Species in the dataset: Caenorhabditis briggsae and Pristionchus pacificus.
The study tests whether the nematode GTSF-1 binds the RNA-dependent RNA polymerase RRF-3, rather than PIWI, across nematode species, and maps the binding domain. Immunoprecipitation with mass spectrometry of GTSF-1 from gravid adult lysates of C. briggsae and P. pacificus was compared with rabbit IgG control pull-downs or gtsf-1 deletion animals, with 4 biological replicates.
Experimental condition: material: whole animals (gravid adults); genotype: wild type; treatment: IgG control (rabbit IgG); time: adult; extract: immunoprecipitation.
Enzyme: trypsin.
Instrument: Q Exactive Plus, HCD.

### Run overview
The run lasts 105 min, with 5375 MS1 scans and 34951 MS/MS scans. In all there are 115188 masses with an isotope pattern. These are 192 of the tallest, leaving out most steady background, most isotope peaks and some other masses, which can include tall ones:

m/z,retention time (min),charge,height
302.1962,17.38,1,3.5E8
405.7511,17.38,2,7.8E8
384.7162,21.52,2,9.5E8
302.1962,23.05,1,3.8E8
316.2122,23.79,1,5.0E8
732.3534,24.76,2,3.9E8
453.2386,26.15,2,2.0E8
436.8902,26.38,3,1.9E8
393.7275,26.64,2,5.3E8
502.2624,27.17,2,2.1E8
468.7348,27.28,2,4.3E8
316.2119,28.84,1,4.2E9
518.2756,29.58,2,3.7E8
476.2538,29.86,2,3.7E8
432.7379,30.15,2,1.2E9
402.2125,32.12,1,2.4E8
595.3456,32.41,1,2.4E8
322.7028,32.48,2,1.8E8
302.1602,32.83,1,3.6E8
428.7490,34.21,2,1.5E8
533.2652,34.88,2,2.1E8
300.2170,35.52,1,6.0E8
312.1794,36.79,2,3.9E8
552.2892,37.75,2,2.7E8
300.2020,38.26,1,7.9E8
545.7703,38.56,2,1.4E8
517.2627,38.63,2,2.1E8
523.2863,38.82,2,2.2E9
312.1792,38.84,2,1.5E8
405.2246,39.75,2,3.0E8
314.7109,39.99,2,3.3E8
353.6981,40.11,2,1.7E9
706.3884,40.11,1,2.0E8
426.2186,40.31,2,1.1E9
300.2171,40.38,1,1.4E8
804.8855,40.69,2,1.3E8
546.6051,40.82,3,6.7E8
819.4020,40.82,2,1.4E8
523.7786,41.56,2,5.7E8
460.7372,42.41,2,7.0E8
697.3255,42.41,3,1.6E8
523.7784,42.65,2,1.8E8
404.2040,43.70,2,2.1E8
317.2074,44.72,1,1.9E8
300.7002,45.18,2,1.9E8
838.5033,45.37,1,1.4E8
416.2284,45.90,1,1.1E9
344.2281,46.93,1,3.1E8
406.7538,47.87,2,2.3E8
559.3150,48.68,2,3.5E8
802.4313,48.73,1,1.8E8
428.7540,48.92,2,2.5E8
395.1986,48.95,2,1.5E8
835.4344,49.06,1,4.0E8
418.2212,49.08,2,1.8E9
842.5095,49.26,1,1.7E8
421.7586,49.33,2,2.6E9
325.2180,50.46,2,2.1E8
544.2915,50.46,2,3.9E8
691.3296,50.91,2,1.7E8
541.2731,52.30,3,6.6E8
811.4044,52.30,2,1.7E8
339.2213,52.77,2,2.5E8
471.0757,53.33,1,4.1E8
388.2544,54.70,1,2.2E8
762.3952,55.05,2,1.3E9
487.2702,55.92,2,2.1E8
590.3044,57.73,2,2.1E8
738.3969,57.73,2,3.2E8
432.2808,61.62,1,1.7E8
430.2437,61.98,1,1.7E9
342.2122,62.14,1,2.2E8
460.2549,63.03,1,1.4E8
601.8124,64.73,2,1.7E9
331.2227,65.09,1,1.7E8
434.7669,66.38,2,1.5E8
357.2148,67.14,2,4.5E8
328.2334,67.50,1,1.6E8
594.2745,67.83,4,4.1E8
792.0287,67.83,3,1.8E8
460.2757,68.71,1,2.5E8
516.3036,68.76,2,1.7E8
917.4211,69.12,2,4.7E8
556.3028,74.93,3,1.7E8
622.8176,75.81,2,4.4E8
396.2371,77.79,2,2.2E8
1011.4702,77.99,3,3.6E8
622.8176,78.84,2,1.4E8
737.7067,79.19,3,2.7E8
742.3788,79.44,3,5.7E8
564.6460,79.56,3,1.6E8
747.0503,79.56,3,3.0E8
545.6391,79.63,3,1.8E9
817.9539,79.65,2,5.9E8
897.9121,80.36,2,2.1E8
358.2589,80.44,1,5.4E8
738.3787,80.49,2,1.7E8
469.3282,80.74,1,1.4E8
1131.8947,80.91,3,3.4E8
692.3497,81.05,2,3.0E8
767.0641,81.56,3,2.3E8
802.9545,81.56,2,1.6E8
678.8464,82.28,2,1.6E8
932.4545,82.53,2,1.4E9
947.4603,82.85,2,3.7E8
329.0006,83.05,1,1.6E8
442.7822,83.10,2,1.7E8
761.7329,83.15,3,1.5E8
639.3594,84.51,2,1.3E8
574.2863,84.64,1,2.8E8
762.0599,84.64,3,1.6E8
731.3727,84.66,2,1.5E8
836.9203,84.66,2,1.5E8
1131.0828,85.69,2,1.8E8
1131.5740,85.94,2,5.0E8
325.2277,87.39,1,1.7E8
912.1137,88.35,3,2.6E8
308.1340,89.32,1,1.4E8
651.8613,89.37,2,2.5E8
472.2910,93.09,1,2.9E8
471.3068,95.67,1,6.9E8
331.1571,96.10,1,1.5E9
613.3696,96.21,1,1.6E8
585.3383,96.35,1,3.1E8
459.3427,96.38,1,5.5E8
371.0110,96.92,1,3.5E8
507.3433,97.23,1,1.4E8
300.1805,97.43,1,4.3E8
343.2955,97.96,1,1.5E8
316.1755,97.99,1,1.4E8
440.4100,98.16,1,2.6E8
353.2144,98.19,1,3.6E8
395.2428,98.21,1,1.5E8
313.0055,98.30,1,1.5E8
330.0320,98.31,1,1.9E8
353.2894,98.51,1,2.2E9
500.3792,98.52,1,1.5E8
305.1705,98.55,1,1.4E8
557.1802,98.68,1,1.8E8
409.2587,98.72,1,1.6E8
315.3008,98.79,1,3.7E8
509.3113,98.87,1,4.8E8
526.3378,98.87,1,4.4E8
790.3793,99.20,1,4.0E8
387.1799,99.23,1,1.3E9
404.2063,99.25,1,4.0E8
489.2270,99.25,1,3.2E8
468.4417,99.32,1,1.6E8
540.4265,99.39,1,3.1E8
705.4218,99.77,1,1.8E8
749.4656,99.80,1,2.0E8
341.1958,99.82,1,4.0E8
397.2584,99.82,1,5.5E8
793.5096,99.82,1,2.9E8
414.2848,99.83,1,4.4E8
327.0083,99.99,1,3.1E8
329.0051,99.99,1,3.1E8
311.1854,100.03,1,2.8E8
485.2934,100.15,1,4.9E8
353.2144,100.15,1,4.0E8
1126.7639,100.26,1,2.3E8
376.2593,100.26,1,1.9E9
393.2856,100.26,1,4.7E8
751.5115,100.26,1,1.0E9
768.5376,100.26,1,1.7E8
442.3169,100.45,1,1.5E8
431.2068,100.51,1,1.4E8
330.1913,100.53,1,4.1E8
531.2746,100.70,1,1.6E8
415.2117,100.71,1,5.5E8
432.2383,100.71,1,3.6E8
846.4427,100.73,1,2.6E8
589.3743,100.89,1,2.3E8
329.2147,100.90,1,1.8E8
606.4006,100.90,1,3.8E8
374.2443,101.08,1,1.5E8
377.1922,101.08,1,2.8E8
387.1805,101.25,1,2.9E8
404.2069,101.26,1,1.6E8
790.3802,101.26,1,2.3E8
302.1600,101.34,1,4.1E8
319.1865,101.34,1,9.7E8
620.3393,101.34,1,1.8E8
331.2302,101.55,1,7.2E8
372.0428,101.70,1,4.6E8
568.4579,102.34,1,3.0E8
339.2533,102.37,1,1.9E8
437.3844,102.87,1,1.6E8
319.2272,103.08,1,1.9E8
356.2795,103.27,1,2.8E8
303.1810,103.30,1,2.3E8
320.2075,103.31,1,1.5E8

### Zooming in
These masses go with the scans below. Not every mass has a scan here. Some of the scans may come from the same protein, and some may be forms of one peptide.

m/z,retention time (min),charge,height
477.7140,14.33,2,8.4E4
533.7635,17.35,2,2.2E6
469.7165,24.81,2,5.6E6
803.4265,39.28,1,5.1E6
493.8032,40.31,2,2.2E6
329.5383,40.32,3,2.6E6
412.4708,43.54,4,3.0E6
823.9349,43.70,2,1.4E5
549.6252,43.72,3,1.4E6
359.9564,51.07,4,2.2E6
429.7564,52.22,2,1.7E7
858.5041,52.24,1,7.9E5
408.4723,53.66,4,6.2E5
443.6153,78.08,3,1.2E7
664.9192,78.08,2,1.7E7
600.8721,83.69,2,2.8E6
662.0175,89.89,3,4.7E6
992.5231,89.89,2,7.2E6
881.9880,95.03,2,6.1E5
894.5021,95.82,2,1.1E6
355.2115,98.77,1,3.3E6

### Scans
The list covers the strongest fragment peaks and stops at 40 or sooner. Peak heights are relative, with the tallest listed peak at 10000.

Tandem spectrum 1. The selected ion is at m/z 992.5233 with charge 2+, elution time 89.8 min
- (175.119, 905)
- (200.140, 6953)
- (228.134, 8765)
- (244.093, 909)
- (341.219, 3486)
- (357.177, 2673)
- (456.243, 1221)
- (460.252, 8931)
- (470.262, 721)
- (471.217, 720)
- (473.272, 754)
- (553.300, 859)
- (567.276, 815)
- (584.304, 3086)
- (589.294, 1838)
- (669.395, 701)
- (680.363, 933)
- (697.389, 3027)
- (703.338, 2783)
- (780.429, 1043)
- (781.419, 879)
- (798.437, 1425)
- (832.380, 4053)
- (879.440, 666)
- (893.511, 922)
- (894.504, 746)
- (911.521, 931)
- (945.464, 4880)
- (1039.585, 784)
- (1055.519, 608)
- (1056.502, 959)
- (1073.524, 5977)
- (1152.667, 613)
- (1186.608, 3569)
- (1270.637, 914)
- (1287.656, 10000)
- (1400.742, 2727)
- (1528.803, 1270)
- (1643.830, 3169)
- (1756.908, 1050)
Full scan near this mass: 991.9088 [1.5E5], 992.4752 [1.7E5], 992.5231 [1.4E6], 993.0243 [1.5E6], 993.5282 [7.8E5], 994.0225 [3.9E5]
Call: NIIDQITLQLENEPSTR (confidence 99%)
Peak assignments: y1 = 175.119 | a2 = 200.140 | b2 = 228.134 | int. DQ = 244.093 | b3 = 341.219 | int. IDQ = 357.177 | b4 = 456.243 | y4 = 460.252 | int. IIDQ = 470.262 | b5-NH3 = 567.276 | b5 = 584.304 | y5 = 589.294 | a6 = 669.395 | b6-NH3 = 680.363 | b6 = 697.389 | y6 = 703.338 | b7-H2O = 780.429 | b7 = 798.437 | y7 = 832.380 | b8-H2O = 893.511 | b8 = 911.521 | y8 = 945.464 | b9 = 1039.585 | y9-H2O = 1055.519 | y9-NH3 = 1056.502 | y9 = 1073.524 | b10 = 1152.667 | y10 = 1186.608 | y11-NH3 = 1270.637 | y11 = 1287.656 | y12 = 1400.742 | y13 = 1528.803 | y14 = 1643.830 | y15 = 1756.908

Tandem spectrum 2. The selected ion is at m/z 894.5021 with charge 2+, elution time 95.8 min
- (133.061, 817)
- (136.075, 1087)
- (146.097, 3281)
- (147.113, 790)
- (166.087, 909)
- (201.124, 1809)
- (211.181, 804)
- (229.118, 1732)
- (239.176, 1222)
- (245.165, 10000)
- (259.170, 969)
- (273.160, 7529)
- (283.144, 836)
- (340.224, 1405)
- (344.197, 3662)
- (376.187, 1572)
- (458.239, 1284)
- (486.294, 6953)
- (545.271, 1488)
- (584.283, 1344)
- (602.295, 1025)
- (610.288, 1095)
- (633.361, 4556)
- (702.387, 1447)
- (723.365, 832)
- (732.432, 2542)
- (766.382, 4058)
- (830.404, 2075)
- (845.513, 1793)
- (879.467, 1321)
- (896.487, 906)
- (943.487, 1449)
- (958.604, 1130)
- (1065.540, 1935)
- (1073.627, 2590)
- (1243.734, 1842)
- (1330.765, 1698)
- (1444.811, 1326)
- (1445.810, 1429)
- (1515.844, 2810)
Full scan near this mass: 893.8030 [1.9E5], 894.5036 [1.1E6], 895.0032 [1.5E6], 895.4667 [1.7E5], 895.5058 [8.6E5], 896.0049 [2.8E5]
Call: [Delta:H(2)C(2)]-VFANSGLDLIVFPLEK (confidence 90%)
Peak assignments: y1 = 147.113 | int. LD-CO = 201.124 | int. LD = 229.118 | a2 = 245.165 | b2 = 273.160 | b3 = 344.197 | b4 = 458.239 | y4 = 486.294 | b5 = 545.271 | b6-H2O = 584.283 | b6 = 602.295 | y5 = 633.361 | y6 = 732.432 | b8 = 830.404 | y7 = 845.513 | b9 = 943.487 | y8 = 958.604 | y9 = 1073.627 | y11 = 1243.734 | y12 = 1330.765 | y13 = 1444.811 | y13+i = 1445.810 | y14 = 1515.844

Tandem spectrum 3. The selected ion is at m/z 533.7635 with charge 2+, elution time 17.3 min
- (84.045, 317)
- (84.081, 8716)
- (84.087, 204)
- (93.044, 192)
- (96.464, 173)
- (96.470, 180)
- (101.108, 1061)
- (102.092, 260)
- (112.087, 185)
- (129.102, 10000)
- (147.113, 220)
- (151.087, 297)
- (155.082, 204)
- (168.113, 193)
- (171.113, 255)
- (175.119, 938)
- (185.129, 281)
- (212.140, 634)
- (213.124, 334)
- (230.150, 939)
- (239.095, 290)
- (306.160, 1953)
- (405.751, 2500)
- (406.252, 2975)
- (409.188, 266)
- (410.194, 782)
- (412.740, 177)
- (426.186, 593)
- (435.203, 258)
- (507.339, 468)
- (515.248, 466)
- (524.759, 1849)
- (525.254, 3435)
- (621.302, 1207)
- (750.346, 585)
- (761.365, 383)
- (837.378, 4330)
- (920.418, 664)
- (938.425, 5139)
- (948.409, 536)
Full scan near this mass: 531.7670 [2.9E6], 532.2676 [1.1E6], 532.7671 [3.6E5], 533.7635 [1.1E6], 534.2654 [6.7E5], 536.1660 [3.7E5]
Call: KTSESVEMR (confidence 99%)
Peak assignments: E-H2O immonium = 84.045 | K-NH3 immonium = 84.081 | a1 = 101.108 | R-NH3 immonium = 112.087 | y1 = 175.119 | b2-H2O = 212.140 | b2-NH3 = 213.124 | b2 = 230.150 | y2 = 306.160 | y3 = 435.203 | b5-H2O = 515.248 | precursor-H2O²⁺ = 524.759 | precursor-NH3²⁺ = 525.254 | y5 = 621.302 | y6 = 750.346 | b7 = 761.365 | y7 = 837.378 | y8-H2O = 920.418 | y8 = 938.425

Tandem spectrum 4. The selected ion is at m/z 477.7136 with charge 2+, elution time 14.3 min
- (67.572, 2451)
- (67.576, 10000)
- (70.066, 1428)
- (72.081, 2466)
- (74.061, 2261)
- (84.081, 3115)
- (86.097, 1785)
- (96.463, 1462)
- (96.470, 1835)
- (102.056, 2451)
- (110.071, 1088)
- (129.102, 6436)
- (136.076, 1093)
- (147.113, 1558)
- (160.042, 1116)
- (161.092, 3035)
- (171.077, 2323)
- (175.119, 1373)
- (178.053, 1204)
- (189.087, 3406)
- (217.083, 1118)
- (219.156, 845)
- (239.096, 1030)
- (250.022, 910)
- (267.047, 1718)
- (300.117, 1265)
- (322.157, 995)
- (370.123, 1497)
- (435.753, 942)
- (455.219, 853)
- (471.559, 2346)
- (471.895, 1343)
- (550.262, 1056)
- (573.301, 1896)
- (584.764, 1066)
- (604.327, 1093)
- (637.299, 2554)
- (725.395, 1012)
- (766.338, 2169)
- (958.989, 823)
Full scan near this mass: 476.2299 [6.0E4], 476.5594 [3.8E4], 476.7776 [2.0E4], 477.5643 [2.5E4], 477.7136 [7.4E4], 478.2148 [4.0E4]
Call: TSESVEM[Oxidation]R (confidence 99%)
Peak assignments: V immonium = 72.081 | a1 = 74.061 | E immonium = 102.056 | a2 = 161.092 | b2-H2O = 171.077 | y1 = 175.119 | b2 = 189.087 | b3-H2O = 300.117 | y2 = 322.157 | y4 = 550.262 | y5-CH4SO = 573.301 | y5 = 637.299 | y6 = 766.338

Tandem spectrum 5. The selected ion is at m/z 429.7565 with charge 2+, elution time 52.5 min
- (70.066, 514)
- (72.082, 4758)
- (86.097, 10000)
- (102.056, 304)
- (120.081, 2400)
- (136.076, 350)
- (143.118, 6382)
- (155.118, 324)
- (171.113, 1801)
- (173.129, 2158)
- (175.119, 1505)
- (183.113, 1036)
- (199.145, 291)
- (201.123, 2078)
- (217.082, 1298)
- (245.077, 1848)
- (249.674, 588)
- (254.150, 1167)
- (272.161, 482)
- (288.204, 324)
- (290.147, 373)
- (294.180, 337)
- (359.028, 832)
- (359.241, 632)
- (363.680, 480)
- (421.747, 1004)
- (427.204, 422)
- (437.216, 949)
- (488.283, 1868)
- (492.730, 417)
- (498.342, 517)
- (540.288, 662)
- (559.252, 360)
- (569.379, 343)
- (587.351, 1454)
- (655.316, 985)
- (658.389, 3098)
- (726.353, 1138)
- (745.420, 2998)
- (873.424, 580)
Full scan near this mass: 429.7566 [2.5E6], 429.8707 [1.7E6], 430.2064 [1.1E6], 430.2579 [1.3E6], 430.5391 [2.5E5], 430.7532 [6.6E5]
Call: LSAVEALR (confidence 99%)
Peak assignments: V immonium = 72.082 | L/I immonium = 86.097 | E immonium = 102.056 | a2 = 173.129 | y1 = 175.119 | b2-H2O = 183.113 | b2 = 201.123 | b3-H2O = 254.150 | b3 = 272.161 | y2 = 288.204 | y5²⁺ = 294.180 | y3 = 359.241 | y4 = 488.283 | y5 = 587.351 | y6 = 658.389 | y7 = 745.420
Probable second peptide in the scan: AVDEFADLHDR, 3+, precursor 429.87. Ions: b2 = 171.113 | y2 = 290.147 | y3 = 427.204 | y4 = 540.288 | y5 = 655.316 | y6 = 726.353 | y7 = 873.424

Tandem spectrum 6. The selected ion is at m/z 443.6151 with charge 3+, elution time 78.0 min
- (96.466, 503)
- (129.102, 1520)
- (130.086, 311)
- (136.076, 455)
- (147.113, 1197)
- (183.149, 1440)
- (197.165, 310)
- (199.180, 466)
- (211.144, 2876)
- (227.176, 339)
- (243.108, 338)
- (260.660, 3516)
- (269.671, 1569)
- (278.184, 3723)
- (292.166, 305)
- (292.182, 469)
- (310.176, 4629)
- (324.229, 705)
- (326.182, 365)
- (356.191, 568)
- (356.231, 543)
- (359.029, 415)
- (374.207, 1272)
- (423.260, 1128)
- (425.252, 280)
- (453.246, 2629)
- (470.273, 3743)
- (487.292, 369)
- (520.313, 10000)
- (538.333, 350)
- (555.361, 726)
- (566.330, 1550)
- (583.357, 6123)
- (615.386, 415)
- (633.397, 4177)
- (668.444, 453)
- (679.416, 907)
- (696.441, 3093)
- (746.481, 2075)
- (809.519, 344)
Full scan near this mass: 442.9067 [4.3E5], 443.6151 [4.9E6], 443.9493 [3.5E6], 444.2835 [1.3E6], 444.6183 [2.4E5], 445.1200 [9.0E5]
Call: KVQNILLPLYK (confidence 99%)
Peak assignments: y1-H2O = 129.102 | y1-NH3 = 130.086 | Y immonium = 136.076 | y1 = 147.113 | int. IL-CO = 199.180 | b2-NH3 = 211.144 | int. IL = 227.176 | int. QN = 243.108 | y4²⁺ = 260.660 | y2-H2O = 292.166 | b5²⁺ = 292.182 | y2 = 310.176 | int. LLP = 324.229 | int. QNI = 356.191 | b3 = 356.231 | int. PLY = 374.207 | y3 = 423.260 | b4-NH3 = 453.246 | b4 = 470.273 | int. LPLY = 487.292 | y4 = 520.313 | a5 = 555.361 | b5-NH3 = 566.330 | b5 = 583.357 | y5 = 633.397 | a6 = 668.444 | b6-NH3 = 679.416 | b6 = 696.441 | y6 = 746.481 | b7 = 809.519

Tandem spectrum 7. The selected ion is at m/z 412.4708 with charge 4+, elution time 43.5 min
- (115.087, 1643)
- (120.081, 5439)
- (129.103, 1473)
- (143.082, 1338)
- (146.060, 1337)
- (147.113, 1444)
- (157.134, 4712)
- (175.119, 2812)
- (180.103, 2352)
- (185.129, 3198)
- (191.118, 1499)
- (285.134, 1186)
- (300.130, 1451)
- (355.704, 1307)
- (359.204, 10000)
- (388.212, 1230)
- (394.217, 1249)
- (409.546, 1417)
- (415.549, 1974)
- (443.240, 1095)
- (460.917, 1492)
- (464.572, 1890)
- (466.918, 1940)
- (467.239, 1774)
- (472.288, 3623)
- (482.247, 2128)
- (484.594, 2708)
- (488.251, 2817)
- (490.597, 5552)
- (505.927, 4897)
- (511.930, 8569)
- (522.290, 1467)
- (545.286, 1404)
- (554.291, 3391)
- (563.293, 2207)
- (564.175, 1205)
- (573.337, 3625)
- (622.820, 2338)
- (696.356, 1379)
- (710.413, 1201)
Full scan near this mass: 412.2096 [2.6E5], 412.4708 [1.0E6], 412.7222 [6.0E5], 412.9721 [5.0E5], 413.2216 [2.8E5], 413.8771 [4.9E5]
Call: IAAFHHLM[Oxidation]HTLPSR (confidence 99%)
Peak assignments: int. AA-CO = 115.087 | F immonium = 120.081 | int. AA = 143.082 | a2 = 157.134 | y1 = 175.119 | y3²⁺ = 180.103 | b2 = 185.129 | int. FH = 285.134 | y6²⁺ = 355.704 | y3 = 359.204 | int. HHL = 388.212 | y10³⁺ = 415.549 | y11³⁺ = 464.572 | y4 = 472.288 | y12³⁺ = 488.251 | y13³⁺ = 511.930 | y9-CH4SO²⁺ = 522.290 | y9-H2O²⁺ = 545.286 | y9²⁺ = 554.291 | y5 = 573.337 | y10²⁺ = 622.820 | y11²⁺ = 696.356

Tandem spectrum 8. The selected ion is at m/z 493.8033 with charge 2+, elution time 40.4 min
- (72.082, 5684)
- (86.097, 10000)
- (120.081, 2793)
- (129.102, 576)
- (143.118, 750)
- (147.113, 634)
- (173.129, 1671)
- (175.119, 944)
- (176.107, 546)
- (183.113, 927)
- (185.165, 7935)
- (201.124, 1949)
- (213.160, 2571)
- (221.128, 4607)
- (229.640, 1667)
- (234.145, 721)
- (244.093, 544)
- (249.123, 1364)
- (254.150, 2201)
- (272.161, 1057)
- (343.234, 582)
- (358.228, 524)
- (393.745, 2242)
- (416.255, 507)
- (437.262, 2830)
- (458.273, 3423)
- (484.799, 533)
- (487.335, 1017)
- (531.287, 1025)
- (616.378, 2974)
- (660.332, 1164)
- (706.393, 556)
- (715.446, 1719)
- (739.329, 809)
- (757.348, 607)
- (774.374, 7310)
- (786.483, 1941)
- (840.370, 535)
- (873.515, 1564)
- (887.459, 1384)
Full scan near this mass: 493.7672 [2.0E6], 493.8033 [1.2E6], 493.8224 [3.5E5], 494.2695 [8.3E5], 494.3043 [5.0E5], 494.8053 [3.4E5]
Relative to scan 5, the neutral mass is about 128.09 Da heavier. The peaks in common include that scan's b2 and b3. Moved by the same mass, divided by the ion's charge: that scan's y3 to 487.335 (y4 here), y4 to 616.378 (y5 here), y5 to 715.446 (y6 here), y5²⁺ to 358.228 (y6²⁺ here), y6 to 786.483 (y7 here).
Call: LSAVEALRK (confidence 99%)
Peak assignments: V immonium = 72.082 | L/I immonium = 86.097 | y1-H2O = 129.102 | y1 = 147.113 | a2 = 173.129 | b2-H2O = 183.113 | b2 = 201.124 | b3-H2O = 254.150 | b3 = 272.161 | y6²⁺ = 358.228 | y7²⁺ = 393.745 | y8²⁺ = 437.262 | precursor-H2O²⁺ = 484.799 | y4 = 487.335 | y5 = 616.378 | y6 = 715.446 | y7 = 786.483 | y8 = 873.515
Probable second peptide in the scan: VLNEDQLR, 2+, precursor 493.77. Ions: y1 = 175.119 | b2 = 213.160 | y4 = 531.287 | y5 = 660.332 | y6 = 774.374 | y7 = 887.459

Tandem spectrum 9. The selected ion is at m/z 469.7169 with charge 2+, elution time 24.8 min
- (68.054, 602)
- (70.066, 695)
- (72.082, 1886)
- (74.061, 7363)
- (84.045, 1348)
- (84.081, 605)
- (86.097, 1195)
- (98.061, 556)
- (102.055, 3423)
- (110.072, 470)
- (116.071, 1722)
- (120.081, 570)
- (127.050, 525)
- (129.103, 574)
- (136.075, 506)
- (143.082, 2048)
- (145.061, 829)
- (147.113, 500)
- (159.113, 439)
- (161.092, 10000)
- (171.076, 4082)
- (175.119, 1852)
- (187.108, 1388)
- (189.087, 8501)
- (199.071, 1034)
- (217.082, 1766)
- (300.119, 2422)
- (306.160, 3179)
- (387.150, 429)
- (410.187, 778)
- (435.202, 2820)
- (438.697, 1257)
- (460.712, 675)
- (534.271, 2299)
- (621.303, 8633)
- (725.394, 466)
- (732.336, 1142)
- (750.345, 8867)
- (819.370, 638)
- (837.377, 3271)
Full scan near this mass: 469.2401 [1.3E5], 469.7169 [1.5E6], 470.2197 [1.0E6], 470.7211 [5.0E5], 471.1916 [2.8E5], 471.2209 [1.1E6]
Relative to scan 4, this peptide measures about 15.99 Da lighter. Shared peaks include scan 4's b2 and y1. Moved by the same mass: scan 4's y2 to 306.160, y4 to 534.271, y5 to 621.303, y6 to 750.345.
Call: TSESVEMR (confidence 99%)
Peak assignments: V immonium = 72.082 | a1 = 74.061 | E-H2O immonium = 84.045 | E immonium = 102.055 | int. SV-CO = 159.113 | a2 = 161.092 | b2-H2O = 171.076 | y1 = 175.119 | int. SV = 187.108 | b2 = 189.087 | int. SE-H2O = 199.071 | int. SE = 217.082 | b3-H2O = 300.119 | y2 = 306.160 | b4-H2O = 387.150 | y7-H2O²⁺ = 410.187 | y3 = 435.202 | precursor-H2O²⁺ = 460.712 | y4 = 534.271 | y5 = 621.303 | y6-H2O = 732.336 | y6 = 750.345 | y7-H2O = 819.370 | y7 = 837.377

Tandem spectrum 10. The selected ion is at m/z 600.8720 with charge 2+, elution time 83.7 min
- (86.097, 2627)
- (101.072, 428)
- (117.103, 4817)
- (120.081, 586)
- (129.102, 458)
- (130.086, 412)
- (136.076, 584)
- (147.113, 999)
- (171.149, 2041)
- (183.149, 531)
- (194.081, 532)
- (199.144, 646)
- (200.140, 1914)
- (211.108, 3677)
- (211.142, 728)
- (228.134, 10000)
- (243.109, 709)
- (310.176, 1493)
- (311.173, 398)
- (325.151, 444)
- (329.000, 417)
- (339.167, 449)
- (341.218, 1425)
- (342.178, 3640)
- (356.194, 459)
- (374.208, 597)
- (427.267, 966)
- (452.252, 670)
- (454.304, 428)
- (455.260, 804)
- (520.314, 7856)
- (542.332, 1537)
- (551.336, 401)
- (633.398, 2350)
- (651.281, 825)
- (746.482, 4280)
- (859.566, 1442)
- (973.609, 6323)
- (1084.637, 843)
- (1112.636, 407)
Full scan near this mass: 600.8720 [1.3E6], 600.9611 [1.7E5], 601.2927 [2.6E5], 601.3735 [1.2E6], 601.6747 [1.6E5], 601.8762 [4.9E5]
Relative to scan 6, this peptide measures about 128.09 Da lighter. Recurring here: scan 6's y1, y2, y4, y5 and y6. Moved by the same mass: that scan's b3 to 228.134 (b2 here), b4 to 342.178 (b3 here), b5 to 455.260 (b4 here).
Call: VQNILLPLYK (confidence 99%)
Peak assignments: L/I immonium = 86.097 | Q immonium = 101.072 | y1-H2O = 129.102 | y1-NH3 = 130.086 | Y immonium = 136.076 | y1 = 147.113 | a2 = 200.140 | b2-NH3 = 211.108 | b2 = 228.134 | int. QN = 243.109 | y2 = 310.176 | b3-NH3 = 325.151 | int. NIL = 341.218 | b3 = 342.178 | int. QNI = 356.194 | int. PLY = 374.208 | a4 = 427.267 | int. NILL = 454.304 | b4 = 455.260 | y4 = 520.314 | y9²⁺ = 551.336 | y5 = 633.398 | y6 = 746.482 | y7 = 859.566 | y8 = 973.609 | y9-NH3 = 1084.637

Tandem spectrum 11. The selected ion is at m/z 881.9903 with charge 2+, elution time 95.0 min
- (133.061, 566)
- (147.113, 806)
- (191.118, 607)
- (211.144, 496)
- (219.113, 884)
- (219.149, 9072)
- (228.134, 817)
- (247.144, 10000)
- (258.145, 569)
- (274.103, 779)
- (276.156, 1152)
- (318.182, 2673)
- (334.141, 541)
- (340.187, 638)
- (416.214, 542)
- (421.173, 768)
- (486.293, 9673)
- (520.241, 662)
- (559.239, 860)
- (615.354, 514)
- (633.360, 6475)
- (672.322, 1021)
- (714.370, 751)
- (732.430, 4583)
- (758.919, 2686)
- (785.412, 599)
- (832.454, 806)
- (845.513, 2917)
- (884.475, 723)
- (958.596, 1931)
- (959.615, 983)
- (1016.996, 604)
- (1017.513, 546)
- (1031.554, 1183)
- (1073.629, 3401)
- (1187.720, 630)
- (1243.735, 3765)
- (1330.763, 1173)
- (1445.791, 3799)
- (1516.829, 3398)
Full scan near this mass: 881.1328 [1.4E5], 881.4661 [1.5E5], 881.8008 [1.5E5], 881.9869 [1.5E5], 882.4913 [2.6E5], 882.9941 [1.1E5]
Compared with scan 2, the neutral mass is about 25.02 Da lighter. The peaks in common include that scan's y4, y5, y6, y7, y8, y9, y11 and y12. Shifted by that mass: scan 2's b5 to 520.241.
Call: VFAN[Deamidated]SGLDLIVFPLEK (confidence 99%)
Peak assignments: y1 = 147.113 | int. FA-CO = 191.118 | int. PL = 211.144 | int. FA = 219.113 | a2 = 219.149 | b2 = 247.144 | y2-H2O = 258.145 | int. AN[Deamidated]S = 274.103 | y2 = 276.156 | b3 = 318.182 | int. FAN[Deamidated] = 334.141 | int. PLE = 340.187 | int. FAN[Deamidated]S = 421.173 | y4 = 486.293 | b5 = 520.241 | y5-H2O = 615.354 | y5 = 633.360 | y6 = 732.430 | y14²⁺ = 758.919 | y15²⁺ = 832.454 | y7 = 845.513 | y8 = 958.596 | y9 = 1073.629 | y11 = 1243.735 | y12 = 1330.763 | y13 = 1445.791 | y14 = 1516.829

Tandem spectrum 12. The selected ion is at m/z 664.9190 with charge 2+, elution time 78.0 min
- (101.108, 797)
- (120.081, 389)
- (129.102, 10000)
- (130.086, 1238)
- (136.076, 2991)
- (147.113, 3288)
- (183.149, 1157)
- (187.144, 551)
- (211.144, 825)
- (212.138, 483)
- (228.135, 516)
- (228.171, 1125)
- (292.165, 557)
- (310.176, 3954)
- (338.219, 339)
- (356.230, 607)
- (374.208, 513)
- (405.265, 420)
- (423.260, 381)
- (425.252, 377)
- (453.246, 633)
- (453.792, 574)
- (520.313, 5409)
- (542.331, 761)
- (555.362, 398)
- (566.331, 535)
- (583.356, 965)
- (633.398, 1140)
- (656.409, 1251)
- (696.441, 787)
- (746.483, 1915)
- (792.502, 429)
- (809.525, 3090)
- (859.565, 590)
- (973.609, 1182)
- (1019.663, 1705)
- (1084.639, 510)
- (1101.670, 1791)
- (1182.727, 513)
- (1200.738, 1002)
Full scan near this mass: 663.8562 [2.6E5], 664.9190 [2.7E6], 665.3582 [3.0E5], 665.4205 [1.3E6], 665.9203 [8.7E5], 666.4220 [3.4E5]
The same neutral mass as scan 6, in a different charge state and at about the same time. Shared peaks include that scan's b6, b7, y1, y2, y3, y4, y5 and y6.
Call: KVQNILLPLYK (confidence 99%)
Peak assignments: a1 = 101.108 | y1-H2O = 129.102 | y1-NH3 = 130.086 | Y immonium = 136.076 | y1 = 147.113 | b2-NH3 = 211.144 | int. VQ = 228.135 | b2 = 228.171 | y2-H2O = 292.165 | y2 = 310.176 | b3-H2O = 338.219 | b3 = 356.230 | int. PLY = 374.208 | b7²⁺ = 405.265 | y3 = 423.260 | b4-NH3 = 453.246 | b8²⁺ = 453.792 | y4 = 520.313 | a5 = 555.362 | b5-NH3 = 566.331 | b5 = 583.356 | y5 = 633.398 | precursor-NH3²⁺ = 656.409 | b6 = 696.441 | y6 = 746.483 | b7-NH3 = 792.502 | b7 = 809.525 | y7 = 859.565 | y8 = 973.609 | b9 = 1019.663 | y9-NH3 = 1084.639 | y9 = 1101.670 | b10 = 1182.727 | y10 = 1200.738

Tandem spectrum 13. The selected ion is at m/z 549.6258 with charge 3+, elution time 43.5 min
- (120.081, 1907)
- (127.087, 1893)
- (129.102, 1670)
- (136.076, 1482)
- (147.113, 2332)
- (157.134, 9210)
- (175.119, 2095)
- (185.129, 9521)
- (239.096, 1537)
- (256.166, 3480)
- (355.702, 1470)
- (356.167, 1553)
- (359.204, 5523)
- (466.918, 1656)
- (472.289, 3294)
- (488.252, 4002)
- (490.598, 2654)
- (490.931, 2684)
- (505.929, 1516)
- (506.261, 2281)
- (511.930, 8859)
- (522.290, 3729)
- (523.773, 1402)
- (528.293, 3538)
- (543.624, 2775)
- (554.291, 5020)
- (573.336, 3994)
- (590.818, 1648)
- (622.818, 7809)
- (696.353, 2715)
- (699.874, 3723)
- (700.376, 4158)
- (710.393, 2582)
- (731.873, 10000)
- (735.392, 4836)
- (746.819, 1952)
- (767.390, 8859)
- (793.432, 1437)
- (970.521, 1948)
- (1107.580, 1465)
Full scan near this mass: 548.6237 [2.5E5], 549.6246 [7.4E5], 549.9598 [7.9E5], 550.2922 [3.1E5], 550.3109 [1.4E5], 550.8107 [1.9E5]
Same neutral mass as scan 7, at another charge and at about the same time. Recurring here: scan 7's y4, y5, y6²⁺, y9²⁺, y10²⁺, y11²⁺, y12³⁺ and y13³⁺.
Call: IAAFHHLM[Oxidation]HTLPSR (confidence 99%)
Peak assignments: F immonium = 120.081 | a2 = 157.134 | y1 = 175.119 | b2 = 185.129 | b3 = 256.166 | y6²⁺ = 355.702 | y3 = 359.204 | y4 = 472.289 | y12³⁺ = 488.252 | y13³⁺ = 511.930 | y9-CH4SO²⁺ = 522.290 | precursor-CH4SO³⁺ = 528.293 | precursor-H2O³⁺ = 543.624 | y9²⁺ = 554.291 | y5 = 573.336 | y10-CH4SO²⁺ = 590.818 | y10²⁺ = 622.818 | y11²⁺ = 696.353 | y12-CH4SO²⁺ = 699.874 | y12-CH4SO²⁺+i = 700.376 | y6 = 710.393 | y12²⁺ = 731.873 | y13-CH4SO²⁺ = 735.392 | y13²⁺ = 767.390 | y7-CH4SO = 793.432 | y8 = 970.521 | y9 = 1107.580

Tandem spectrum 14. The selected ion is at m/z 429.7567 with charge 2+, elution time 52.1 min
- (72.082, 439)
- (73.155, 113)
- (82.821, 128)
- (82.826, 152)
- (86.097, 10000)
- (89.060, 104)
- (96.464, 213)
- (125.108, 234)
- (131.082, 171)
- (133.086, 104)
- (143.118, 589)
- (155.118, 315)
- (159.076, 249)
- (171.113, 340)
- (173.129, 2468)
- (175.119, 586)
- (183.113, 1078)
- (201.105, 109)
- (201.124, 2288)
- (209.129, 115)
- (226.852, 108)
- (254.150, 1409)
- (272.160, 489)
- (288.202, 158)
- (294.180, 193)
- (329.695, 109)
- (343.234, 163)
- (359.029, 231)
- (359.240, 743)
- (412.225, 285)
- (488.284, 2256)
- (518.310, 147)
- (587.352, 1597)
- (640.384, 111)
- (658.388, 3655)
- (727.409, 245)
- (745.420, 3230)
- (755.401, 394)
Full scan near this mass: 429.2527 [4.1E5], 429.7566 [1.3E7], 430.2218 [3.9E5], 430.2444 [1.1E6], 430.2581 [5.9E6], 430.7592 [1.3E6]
The same precursor as scan 5 and at about the same time. Recurring here: scan 5's y1, y2, y3, y4, y5, y5²⁺, y6 and y7.
Call: LSAVEALR (confidence 99%)
Peak assignments: V immonium = 72.082 | L/I immonium = 86.097 | int. SA-CO = 131.082 | int. AV-CO = 143.118 | int. SA = 159.076 | int. AV = 171.113 | a2 = 173.129 | y1 = 175.119 | b2-H2O = 183.113 | b2 = 201.124 | b3-H2O = 254.150 | b3 = 272.160 | y2 = 288.202 | y5²⁺ = 294.180 | y6²⁺ = 329.695 | y3 = 359.240 | y4 = 488.284 | y5 = 587.352 | y6-H2O = 640.384 | y6 = 658.388 | y7-H2O = 727.409 | y7 = 745.420

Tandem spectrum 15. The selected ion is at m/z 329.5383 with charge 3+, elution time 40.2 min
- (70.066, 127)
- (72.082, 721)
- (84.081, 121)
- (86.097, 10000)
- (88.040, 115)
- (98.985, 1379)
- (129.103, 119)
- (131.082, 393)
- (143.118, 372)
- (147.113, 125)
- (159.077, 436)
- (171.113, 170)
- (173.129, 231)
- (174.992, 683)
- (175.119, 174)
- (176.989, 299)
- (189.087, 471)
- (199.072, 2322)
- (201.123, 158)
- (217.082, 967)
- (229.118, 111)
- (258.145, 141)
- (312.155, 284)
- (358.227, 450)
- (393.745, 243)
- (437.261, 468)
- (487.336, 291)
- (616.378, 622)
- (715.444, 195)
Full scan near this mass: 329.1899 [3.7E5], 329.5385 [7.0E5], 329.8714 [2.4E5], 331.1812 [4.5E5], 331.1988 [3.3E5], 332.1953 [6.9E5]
Same neutral mass as scan 8, in a different charge state and at about the same time. Recurring here: scan 8's b2, y1, y4, y5, y6, y6²⁺, y7²⁺ and y8²⁺.
Call: LSAVEALRK (confidence 99%)
Peak assignments: V immonium = 72.082 | K-NH3 immonium = 84.081 | L/I immonium = 86.097 | y1-H2O = 129.103 | int. SA-CO = 131.082 | int. AV-CO = 143.118 | y1 = 147.113 | int. SA = 159.077 | int. AV = 171.113 | a2 = 173.129 | b2 = 201.123 | int. VE = 229.118 | int. SAV = 258.145 | y6²⁺ = 358.227 | y7²⁺ = 393.745 | y8²⁺ = 437.261 | y4 = 487.336 | y5 = 616.378 | y6 = 715.444

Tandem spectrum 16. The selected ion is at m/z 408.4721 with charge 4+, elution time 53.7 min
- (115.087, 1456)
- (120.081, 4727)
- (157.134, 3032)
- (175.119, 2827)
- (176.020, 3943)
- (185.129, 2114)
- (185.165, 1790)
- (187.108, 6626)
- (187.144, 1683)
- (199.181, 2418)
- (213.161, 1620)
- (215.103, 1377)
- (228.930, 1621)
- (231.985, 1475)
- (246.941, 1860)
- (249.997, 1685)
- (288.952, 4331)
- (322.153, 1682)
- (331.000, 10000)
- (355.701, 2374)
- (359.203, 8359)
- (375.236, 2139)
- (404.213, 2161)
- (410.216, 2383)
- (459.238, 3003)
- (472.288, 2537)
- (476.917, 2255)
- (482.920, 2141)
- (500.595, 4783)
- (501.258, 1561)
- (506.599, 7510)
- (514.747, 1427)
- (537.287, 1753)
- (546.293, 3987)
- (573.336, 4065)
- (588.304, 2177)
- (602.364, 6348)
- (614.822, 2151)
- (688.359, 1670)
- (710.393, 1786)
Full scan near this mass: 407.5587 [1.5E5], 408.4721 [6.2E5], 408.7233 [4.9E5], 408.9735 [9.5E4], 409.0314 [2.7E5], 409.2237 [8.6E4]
Against scan 7, this peptide measures about 15.99 Da lighter. The peaks in common include that scan's b2, y1, y3, y4, y5 and y6²⁺. Moved by the same mass, divided by the ion's charge: scan 7's y9²⁺ to 546.293, y10²⁺ to 614.822, y10³⁺ to 410.216, y11²⁺ to 688.359, y11³⁺ to 459.238.
Call: IAAFHHLMHTLPSR (confidence 99%)
Peak assignments: F immonium = 120.081 | a2 = 157.134 | y1 = 175.119 | b2 = 185.129 | y6²⁺ = 355.701 | y3 = 359.203 | precursor-NH3⁴⁺ = 404.213 | y10³⁺ = 410.216 | y11³⁺ = 459.238 | y4 = 472.288 | y12³⁺ = 482.920 | y13³⁺ = 506.599 | y9-H2O²⁺ = 537.287 | y9²⁺ = 546.293 | y5 = 573.336 | y10²⁺ = 614.822 | y11²⁺ = 688.359 | y6 = 710.393

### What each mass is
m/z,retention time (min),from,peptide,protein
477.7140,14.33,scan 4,TSESVEM[Oxidation]R,Uncharacterized protein (A0A2A6BJQ7)
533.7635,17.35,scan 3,KTSESVEMR,Uncharacterized protein (A0A2A6BJQ7)
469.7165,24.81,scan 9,TSESVEMR,Uncharacterized protein (A0A2A6BJQ7)
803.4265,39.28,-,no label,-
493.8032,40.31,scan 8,LSAVEALRK,Uncharacterized protein (A0A2A6BJQ7)
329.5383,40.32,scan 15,LSAVEALRK,Uncharacterized protein (A0A2A6BJQ7)
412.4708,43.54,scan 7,IAAFHHLM[Oxidation]HTLPSR,Uncharacterized protein (A0A2A6BJQ7)
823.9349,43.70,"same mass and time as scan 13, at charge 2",IAAFHHLM[Oxidation]HTLPSR,Uncharacterized protein (A0A2A6BJQ7)
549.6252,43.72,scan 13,IAAFHHLM[Oxidation]HTLPSR,Uncharacterized protein (A0A2A6BJQ7)
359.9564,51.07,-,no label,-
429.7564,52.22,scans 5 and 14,LSAVEALR,Uncharacterized protein (A0A2A6BJQ7)
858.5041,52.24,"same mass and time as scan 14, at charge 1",LSAVEALR,Uncharacterized protein (A0A2A6BJQ7)
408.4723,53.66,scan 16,IAAFHHLMHTLPSR,Uncharacterized protein (A0A2A6BJQ7)
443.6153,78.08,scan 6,KVQNILLPLYK,Uncharacterized protein (A0A2A6BJQ7)
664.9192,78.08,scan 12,KVQNILLPLYK,Uncharacterized protein (A0A2A6BJQ7)
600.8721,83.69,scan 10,VQNILLPLYK,Uncharacterized protein (A0A2A6BJQ7)
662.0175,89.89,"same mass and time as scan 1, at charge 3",NIIDQITLQLENEPSTR,Uncharacterized protein (A0A2A6BJQ7)
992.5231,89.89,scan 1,NIIDQITLQLENEPSTR,Uncharacterized protein (A0A2A6BJQ7)
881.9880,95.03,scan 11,VFAN[Deamidated]SGLDLIVFPLEK,Uncharacterized protein (A0A2A6BJQ7)
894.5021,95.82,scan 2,[Delta:H(2)C(2)]-VFANSGLDLIVFPLEK,Uncharacterized protein (A0A2A6BJQ7)
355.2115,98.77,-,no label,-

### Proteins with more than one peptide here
- Scans 1, 2, 3, 4, 5, 6, 7, 8, 9, 10, 11, 12, 13, 14, 15 and 16: 9 peptides of Uncharacterized protein (WBGene00277695, A0A2A6BJQ7, Pristionchus pacificus). These scans cover residues 546-561, 574-582 and 590-640 of its 1660 residues.